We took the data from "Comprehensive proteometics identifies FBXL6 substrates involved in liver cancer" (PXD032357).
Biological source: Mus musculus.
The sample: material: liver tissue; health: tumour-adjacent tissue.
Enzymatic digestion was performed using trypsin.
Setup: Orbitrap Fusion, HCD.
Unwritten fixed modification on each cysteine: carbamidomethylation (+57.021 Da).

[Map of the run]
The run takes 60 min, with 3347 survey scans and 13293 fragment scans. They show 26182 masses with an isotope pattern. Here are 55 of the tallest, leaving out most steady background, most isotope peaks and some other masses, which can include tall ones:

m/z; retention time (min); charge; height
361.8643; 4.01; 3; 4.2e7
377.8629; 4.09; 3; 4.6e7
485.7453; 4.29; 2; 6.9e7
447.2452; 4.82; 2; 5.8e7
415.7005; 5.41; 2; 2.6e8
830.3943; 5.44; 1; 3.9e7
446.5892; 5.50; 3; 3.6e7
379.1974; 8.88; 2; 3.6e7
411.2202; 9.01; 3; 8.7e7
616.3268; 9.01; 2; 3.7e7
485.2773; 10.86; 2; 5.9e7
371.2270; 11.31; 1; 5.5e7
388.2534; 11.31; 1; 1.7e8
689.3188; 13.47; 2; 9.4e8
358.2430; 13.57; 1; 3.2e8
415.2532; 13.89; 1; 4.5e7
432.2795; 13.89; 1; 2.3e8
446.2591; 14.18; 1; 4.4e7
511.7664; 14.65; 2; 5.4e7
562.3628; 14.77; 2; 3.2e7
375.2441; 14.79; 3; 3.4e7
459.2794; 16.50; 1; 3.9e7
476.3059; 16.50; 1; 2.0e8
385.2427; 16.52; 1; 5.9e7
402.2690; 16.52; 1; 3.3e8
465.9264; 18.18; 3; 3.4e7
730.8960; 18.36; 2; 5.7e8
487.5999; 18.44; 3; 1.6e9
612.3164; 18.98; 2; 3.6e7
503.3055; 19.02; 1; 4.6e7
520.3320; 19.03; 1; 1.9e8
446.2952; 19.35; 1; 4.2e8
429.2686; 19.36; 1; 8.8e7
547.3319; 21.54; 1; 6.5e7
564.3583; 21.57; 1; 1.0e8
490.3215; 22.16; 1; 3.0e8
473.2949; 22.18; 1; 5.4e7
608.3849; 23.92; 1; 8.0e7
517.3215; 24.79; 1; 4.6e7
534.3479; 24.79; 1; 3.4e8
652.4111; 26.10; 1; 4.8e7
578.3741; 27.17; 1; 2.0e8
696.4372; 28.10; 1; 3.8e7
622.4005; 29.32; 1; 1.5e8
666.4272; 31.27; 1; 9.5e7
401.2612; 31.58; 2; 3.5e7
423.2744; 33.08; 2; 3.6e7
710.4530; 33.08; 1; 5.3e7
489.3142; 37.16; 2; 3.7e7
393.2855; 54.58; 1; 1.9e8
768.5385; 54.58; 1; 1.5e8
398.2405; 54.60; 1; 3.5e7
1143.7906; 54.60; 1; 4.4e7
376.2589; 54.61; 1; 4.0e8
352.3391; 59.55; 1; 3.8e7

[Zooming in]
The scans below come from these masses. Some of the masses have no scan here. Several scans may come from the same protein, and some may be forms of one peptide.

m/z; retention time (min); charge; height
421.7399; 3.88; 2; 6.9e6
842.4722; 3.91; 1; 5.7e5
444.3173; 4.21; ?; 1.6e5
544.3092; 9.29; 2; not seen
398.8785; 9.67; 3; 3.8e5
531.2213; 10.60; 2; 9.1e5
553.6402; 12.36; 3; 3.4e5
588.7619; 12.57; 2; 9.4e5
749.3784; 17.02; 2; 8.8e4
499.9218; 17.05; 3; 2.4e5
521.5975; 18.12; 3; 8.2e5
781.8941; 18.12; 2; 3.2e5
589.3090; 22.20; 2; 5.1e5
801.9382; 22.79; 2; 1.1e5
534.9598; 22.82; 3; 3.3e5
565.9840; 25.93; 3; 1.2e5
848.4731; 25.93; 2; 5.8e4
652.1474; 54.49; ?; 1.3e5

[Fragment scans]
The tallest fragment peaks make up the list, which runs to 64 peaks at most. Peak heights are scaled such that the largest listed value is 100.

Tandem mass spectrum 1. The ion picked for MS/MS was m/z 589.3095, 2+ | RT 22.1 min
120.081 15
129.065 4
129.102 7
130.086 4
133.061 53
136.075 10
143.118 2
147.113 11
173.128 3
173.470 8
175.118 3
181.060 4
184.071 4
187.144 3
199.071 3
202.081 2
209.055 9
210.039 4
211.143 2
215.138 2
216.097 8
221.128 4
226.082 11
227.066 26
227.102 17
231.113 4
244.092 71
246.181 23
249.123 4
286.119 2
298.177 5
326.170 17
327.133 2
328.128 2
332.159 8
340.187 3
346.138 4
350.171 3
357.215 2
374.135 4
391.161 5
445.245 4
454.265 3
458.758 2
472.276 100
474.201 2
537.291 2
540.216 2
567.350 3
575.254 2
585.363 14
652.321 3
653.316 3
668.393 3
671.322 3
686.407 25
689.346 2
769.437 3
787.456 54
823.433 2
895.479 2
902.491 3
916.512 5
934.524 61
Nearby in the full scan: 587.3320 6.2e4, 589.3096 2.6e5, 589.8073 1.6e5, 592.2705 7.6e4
Suggested sequence: DQFTTLPEVK, probability 99%
What each peak is:
  120.081 imm. F
  129.102 y1-18
  130.086 y1-17
  147.113 y1
  187.144 internal-TL-28
  211.143 internal-LP
  215.138 internal-TL
  216.097 a2
  221.128 internal-FT-28
  226.082 b2-18
  227.066 b2-17
  227.102 internal-PE
  231.113 internal-FT-18
  244.092 b2
  246.181 y2
  249.123 internal-FT
  326.170 internal-PEV
  332.159 internal-FTT-18
  340.187 internal-LPE
  350.171 internal-FTT
  357.215 y3-18
  374.135 b3-17
  391.161 b3
  454.265 y4-18
  458.758 y8-18(2+)
  472.276 y4
  474.201 b4-18
  567.350 y5-18
  585.363 y5
  668.393 y6-18
  686.407 y6
  769.437 y7-18
  787.456 y7
  916.512 y8-18
  934.524 y8

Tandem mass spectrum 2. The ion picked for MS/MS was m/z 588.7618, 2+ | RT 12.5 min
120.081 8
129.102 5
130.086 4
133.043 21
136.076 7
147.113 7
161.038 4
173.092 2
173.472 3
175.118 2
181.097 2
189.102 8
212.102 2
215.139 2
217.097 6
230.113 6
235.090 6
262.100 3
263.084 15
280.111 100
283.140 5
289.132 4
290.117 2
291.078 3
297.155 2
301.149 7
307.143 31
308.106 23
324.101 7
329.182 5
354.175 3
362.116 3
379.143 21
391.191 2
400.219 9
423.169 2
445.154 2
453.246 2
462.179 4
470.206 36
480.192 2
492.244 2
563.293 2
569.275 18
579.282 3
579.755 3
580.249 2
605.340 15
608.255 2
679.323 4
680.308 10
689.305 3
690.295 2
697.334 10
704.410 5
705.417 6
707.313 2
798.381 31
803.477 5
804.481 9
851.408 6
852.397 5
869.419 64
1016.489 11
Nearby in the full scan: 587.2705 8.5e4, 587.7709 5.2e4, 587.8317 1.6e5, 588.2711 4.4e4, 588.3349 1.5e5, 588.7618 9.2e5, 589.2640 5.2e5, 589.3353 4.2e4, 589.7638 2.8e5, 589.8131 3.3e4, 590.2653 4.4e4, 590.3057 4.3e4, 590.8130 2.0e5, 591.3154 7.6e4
Suggested sequence: CFATQVYCK, probability 99%
What each peak is:
  120.081 imm. F
  129.102 y1-18
  130.086 y1-17
  133.043 a1
  136.076 imm. Y
  147.113 y1
  173.092 internal-AT
  212.102 internal-TQ-18
  230.113 internal-TQ
  280.111 a2
  283.140 internal-ATQ-18
  289.132 y2-18
  290.117 y2-17
  301.149 internal-ATQ
  307.143 y2
  308.106 b2
  324.101 internal-YC
  329.182 internal-TQV
  379.143 b3
  400.219 internal-ATQV
  423.169 internal-VYC
  462.179 b4-18
  470.206 y3
  480.192 b4
  492.244 internal-TQVY
  569.275 y4
  579.755 parent-18(2+)
  580.249 parent-17(2+)
  608.255 b5
  679.323 a6
  680.308 y5-17
  689.305 b6-18
  690.295 b6-17
  697.334 y5
  707.313 b6
  798.381 y6
  851.408 y7-18
  852.397 y7-17
  869.419 y7
  1016.489 y8

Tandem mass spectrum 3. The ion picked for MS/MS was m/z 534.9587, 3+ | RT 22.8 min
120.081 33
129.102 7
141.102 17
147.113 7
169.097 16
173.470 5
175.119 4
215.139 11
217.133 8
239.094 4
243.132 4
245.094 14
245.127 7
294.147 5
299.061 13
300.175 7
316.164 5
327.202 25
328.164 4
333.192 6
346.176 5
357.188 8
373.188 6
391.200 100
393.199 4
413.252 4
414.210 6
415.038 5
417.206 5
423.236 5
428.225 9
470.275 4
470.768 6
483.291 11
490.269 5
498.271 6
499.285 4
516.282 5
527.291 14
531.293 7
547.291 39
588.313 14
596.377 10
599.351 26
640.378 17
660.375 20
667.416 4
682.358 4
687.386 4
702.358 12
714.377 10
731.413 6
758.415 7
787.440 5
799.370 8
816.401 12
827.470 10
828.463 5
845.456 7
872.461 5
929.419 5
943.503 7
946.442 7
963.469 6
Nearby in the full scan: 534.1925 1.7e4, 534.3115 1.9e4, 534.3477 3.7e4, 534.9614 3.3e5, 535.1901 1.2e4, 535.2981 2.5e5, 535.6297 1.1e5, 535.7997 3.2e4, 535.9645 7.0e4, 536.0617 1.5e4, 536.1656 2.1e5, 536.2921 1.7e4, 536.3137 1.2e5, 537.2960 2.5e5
Suggested sequence: APFTVK(gg)NALGVPM(ox)K, probability 99%
What each peak is:
  120.081 imm. F
  129.102 y1-18
  141.102 a2
  147.113 y1
  169.097 b2
  217.133 internal-PF-28
  245.094 internal-PM(ox)
  245.127 internal-PF
  294.147 y2
  316.164 b3
  327.202 y3-64
  328.164 internal-PFT-18
  346.176 internal-PFT
  357.188 internal-K(gg)N
  373.188 y3-18
  391.200 y3
  423.236 y8(2+)
  428.225 b7-17(2+)
  483.291 y5-64
  490.269 y4
  498.271 b5-18
  516.282 b5
  527.291 internal-VK(gg)NA
  547.291 y5
  596.377 y6-64
  660.375 y6
  667.416 y7-64
  687.386 internal-PFTVK(gg)
  714.377 y7-17
  731.413 y7
  758.415 b6
  845.456 y8
  872.461 b7
  943.503 b8

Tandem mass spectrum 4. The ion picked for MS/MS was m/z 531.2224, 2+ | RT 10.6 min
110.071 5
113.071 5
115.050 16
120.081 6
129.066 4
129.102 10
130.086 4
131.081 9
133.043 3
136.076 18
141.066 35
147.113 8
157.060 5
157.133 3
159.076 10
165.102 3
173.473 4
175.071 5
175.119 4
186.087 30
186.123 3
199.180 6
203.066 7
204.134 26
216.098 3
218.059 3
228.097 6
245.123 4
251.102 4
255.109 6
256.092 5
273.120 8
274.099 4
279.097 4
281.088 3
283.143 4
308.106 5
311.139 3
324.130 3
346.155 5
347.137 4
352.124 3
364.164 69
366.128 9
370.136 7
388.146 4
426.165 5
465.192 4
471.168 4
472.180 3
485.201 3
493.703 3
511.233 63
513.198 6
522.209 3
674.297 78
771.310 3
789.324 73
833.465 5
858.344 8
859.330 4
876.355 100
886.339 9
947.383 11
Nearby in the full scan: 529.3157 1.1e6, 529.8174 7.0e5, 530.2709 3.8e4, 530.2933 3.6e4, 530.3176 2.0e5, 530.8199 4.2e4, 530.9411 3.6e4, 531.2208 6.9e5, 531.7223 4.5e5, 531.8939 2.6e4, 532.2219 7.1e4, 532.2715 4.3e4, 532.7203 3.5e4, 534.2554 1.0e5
Suggested sequence: no peptide assigned

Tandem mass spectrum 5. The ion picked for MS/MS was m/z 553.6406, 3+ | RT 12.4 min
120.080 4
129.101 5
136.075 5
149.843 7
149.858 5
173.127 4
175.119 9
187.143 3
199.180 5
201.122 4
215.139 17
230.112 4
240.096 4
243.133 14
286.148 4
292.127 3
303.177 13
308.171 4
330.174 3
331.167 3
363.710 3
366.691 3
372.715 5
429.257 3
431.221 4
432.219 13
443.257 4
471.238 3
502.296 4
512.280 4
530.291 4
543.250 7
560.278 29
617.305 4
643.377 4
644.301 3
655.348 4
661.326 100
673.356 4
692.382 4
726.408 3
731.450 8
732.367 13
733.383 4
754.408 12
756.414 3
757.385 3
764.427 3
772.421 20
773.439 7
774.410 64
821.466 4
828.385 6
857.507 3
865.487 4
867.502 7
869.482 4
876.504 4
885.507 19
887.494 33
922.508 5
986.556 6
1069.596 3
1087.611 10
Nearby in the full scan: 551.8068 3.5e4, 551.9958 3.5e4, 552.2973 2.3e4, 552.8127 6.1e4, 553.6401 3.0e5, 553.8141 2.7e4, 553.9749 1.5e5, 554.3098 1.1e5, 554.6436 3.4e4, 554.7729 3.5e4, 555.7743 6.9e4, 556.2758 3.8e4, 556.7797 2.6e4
Suggested sequence: IESK(gg)TVIITQEQR, probability 99%
What each peak is:
  173.127 internal-TV-28
  175.119 y1
  201.122 internal-TV
  215.139 a2
  230.112 internal-TQ
  243.133 b2
  286.148 y2-17
  303.177 y2
  330.174 internal-SK(gg)
  331.167 y5(2+)
  431.221 internal-SK(gg)T
  432.219 y3
  443.257 b7(2+)
  530.291 internal-SK(gg)TV
  543.250 y4-17
  560.278 y4
  644.301 y5-17
  661.326 y5
  673.356 b5
  754.408 b6-18
  757.385 y6-17
  772.421 b6
  774.410 y6
  857.507 a7
  867.502 b7-18
  869.482 y7-18
  885.507 b7
  887.494 y7
  986.556 y8
  1069.596 y9-18
  1087.611 y9

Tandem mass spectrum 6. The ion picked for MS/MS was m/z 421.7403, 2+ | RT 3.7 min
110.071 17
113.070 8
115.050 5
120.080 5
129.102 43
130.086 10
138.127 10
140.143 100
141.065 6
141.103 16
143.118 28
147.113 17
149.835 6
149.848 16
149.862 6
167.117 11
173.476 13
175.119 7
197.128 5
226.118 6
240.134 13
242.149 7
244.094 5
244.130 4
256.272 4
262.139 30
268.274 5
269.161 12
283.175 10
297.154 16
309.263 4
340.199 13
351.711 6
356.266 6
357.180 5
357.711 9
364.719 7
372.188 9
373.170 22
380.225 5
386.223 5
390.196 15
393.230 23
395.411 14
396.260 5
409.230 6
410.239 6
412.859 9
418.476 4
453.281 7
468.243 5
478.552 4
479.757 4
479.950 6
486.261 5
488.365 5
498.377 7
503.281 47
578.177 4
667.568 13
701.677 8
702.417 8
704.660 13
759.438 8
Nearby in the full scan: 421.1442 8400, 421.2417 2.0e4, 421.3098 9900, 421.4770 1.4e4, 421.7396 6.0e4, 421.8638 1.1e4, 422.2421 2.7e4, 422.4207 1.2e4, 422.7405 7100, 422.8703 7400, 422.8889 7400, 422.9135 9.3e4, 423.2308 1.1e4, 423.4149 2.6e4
Suggested sequence: KNPIQDK, probability 85%
What each peak is:
  129.102 y1-18
  130.086 y1-17
  147.113 y1
  226.118 b2-17
  244.130 y2-18
  262.139 y2
  340.199 b3
  372.188 y3-18
  373.170 y3-17
  390.196 y3
  453.281 b4
  503.281 y4

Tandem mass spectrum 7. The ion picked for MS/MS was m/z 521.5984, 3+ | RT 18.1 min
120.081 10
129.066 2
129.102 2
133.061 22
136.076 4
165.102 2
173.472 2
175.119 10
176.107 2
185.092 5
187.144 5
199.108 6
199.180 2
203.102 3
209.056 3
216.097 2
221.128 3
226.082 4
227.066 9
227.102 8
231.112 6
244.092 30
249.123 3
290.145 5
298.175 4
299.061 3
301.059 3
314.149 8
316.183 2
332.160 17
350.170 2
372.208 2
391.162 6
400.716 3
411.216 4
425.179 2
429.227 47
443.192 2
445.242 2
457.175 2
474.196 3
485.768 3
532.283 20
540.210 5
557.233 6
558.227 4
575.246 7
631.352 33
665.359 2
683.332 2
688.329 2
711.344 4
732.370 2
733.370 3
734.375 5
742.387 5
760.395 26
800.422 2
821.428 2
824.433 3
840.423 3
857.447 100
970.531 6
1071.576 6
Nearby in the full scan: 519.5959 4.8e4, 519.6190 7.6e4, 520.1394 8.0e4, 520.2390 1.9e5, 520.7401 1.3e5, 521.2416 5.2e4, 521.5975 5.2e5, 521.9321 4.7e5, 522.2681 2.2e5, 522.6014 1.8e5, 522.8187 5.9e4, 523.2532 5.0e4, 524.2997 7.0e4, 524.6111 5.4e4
Against scan 1, this peptide measures about 385.17 Da heavier. Shared peaks include that scan's b2 and b3. Moved by the same mass: that scan's y1 to 532.283 (y3 here), y2 to 631.352 (y4 here), y4 to 857.447 (y6 here), y5 to 970.531 (y7 here), y6 to 1071.576 (y8 here).
Suggested sequence: DQFTTLPEVK(gg)DR, probability 99%
What each peak is:
  120.081 imm. F
  175.119 y1
  185.092 internal-TT-18
  199.108 internal-PE-28
  203.102 internal-TT
  216.097 a2
  221.128 internal-FT-28
  226.082 b2-18
  227.066 b2-17
  227.102 internal-PE
  231.112 internal-FT-18
  244.092 b2
  249.123 internal-FT
  290.145 y2
  316.183 y4(2+)
  332.160 internal-FTT-18
  350.170 internal-FTT
  391.162 b3
  429.227 y6(2+)
  474.196 b4-18
  485.768 y7(2+)
  532.283 y3
  575.246 b5-18
  631.352 y4
  683.332 internal-PEVK(gg)D
  688.329 b6-18
  742.387 y5-18
  760.395 y5
  840.423 y6-17
  857.447 y6
  970.531 y7
  1071.576 y8

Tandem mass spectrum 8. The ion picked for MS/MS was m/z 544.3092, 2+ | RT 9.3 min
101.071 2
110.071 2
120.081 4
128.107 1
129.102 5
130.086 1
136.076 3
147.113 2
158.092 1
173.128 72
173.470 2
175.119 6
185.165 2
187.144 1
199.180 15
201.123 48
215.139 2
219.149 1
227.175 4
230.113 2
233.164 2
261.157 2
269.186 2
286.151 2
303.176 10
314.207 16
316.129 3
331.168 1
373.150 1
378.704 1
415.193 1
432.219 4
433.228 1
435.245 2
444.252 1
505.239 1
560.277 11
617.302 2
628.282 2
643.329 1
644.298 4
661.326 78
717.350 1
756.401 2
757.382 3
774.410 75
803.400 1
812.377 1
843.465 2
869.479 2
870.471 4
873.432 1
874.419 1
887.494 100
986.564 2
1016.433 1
Compared with scan 5, this peptide measures about 571.30 Da lighter. Shared peaks include scan 5's y2, y3, y4, y5, y5(2+), y6, y7 and y8. Shifted by that mass: that scan's b6 to 201.123 (b2 here), b7 to 314.207 (b3 here).
Suggested sequence: TVIITQEQR, probability 99%
What each peak is:
  101.071 imm. Q
  158.092 y1-17
  173.128 a2
  175.119 y1
  187.144 internal-IT-28
  199.180 internal-II-28
  201.123 b2
  215.139 internal-IT
  227.175 internal-II
  230.113 internal-TQ
  286.151 y2-17
  303.176 y2
  314.207 b3
  331.168 y5(2+)
  378.704 y6-18(2+)
  415.193 y3-17
  432.219 y3
  435.245 y7-18(2+)
  444.252 y7(2+)
  560.277 y4
  644.298 y5-17
  661.326 y5
  756.401 y6-18
  757.382 y6-17
  774.410 y6
  869.479 y7-18
  870.471 y7-17
  887.494 y7
  986.564 y8

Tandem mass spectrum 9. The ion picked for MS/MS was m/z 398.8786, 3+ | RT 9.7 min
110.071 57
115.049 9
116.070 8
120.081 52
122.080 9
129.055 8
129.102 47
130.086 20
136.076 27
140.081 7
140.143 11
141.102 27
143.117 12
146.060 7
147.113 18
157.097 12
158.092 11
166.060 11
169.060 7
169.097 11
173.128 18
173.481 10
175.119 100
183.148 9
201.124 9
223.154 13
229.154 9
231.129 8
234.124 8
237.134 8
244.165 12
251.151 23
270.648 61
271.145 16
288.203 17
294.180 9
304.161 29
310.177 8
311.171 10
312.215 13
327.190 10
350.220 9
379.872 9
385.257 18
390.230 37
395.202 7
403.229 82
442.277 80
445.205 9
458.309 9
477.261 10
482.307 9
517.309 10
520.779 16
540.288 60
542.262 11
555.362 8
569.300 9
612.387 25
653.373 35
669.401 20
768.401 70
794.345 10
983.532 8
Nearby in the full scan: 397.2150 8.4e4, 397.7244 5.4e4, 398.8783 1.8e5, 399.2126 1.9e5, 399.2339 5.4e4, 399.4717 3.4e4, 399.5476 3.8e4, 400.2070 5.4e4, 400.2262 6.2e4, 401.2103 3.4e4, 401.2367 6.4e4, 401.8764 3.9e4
Suggested sequence: PSK(gg)DLHVER, probability 99%
What each peak is:
  110.071 imm. H
  157.097 a2
  158.092 y1-17
  175.119 y1
  223.154 internal-LH-28
  237.134 internal-HV
  251.151 internal-LH
  270.648 y4(2+)
  304.161 y2
  327.190 y5(2+)
  350.220 internal-LHV
  403.229 y3
  445.205 internal-SK(gg)D
  540.288 y4
  653.373 y5
  768.401 y6

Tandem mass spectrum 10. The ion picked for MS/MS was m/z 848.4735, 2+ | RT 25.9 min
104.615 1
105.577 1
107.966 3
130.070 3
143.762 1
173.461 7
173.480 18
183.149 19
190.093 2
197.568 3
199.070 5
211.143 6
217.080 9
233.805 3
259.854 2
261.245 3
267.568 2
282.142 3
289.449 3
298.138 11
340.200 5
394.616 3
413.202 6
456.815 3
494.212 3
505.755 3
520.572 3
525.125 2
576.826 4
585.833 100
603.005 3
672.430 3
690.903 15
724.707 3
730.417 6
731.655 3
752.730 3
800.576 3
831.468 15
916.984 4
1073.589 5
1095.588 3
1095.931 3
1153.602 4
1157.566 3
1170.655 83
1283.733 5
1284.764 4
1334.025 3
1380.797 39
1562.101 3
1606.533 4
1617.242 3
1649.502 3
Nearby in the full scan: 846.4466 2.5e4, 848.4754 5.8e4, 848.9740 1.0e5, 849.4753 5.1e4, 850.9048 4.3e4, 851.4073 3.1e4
Suggested sequence: DTVPIPK(gg)TGLSQLGR, probability 99%
What each peak is:
  183.149 internal-PI-28
  199.070 b2-18
  211.143 internal-PI
  217.080 b2
  298.138 b3-18
  340.200 internal-PK(gg)
  413.202 b4
  576.826 y10-18(2+)
  585.833 y10(2+)
  690.903 y12(2+)
  730.417 y7
  831.468 y8
  1073.589 y9
  1170.655 y10
  1283.733 y11
  1380.797 y12

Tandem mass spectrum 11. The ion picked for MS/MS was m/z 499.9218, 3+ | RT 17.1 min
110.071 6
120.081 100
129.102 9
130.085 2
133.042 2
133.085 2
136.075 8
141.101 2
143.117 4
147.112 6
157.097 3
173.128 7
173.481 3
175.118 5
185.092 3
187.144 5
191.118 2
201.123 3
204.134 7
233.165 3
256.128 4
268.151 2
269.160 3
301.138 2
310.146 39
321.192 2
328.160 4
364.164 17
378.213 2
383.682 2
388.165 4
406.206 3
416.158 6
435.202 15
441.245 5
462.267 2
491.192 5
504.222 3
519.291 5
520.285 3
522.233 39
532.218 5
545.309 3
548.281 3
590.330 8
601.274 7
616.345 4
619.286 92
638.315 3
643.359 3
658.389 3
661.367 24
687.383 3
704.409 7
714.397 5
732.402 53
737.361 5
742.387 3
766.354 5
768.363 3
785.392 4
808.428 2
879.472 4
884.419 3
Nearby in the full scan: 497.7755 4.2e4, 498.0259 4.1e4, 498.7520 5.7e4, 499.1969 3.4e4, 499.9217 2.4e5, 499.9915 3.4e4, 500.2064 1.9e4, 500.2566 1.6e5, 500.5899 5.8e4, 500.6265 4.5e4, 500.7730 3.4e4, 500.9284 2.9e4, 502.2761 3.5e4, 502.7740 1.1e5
Suggested sequence: K(gg)YLAAAFPSACGK, probability 99%
What each peak is:
  120.081 imm. F
  129.102 y1-18
  130.085 y1-17
  133.042 imm. C(cam)
  136.075 imm. Y
  147.112 y1
  157.097 internal-PS-28
  185.092 internal-PS
  204.134 y2
  256.128 internal-PSA
  301.138 y6-18(2+)
  310.146 y6(2+)
  364.164 y3
  378.213 a2
  383.682 y7(2+)
  406.206 b2
  416.158 internal-PSAC
  435.202 y4
  504.222 y5-18
  519.291 b3
  522.233 y5
  590.330 b4
  601.274 y6-18
  619.286 y6
  643.359 b5-18
  661.367 b5
  704.409 a6
  714.397 b6-18
  732.402 b6
  766.354 y7
  879.472 b7

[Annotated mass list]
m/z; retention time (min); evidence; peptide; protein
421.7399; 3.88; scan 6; KNPIQDK; Vps13c
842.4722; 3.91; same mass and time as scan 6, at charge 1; KNPIQDK; Vps13c
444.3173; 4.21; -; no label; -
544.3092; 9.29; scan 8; TVIITQEQR; Pck1
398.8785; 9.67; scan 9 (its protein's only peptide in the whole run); PSK(gg)DLHVER; Gja4 (rests on one peptide)
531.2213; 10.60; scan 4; no label; -
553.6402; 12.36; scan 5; IESK(gg)TVIITQEQR; Pck1
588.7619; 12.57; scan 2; CFATQVYCK; Uox
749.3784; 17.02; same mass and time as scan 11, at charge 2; K(gg)YLAAAFPSACGK; Pck1
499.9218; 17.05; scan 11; K(gg)YLAAAFPSACGK; Pck1
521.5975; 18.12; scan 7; DQFTTLPEVK(gg)DR; Uox
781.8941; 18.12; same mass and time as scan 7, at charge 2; DQFTTLPEVK(gg)DR; Uox
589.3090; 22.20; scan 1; DQFTTLPEVK; Uox
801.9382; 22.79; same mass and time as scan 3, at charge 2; APFTVK(gg)NALGVPM(ox)K; Vps13c
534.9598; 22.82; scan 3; APFTVK(gg)NALGVPM(ox)K; Vps13c
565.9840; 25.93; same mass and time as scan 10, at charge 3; DTVPIPK(gg)TGLSQLGR; Pck1
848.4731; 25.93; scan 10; DTVPIPK(gg)TGLSQLGR; Pck1
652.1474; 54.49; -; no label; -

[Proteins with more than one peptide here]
- Scans 1, 2 and 7: 3 peptides of Uricase (Uox, P25688). These scans cover residues 176-196 of its 303 residues.
- Scans 3 and 6: 2 peptides of Intermembrane lipid transfer protein VPS13C (Vps13c, Q8BX70). These scans cover residues 2352-2358 and 2417-2430 of its 3748 residues.
- Scans 5, 8, 10 and 11: 4 peptides of Phosphoenolpyruvate carboxykinase, cytosolic [GTP] (Pck1, Q9Z2V4). These scans cover residues 88-115 and 278-290 of its 622 residues.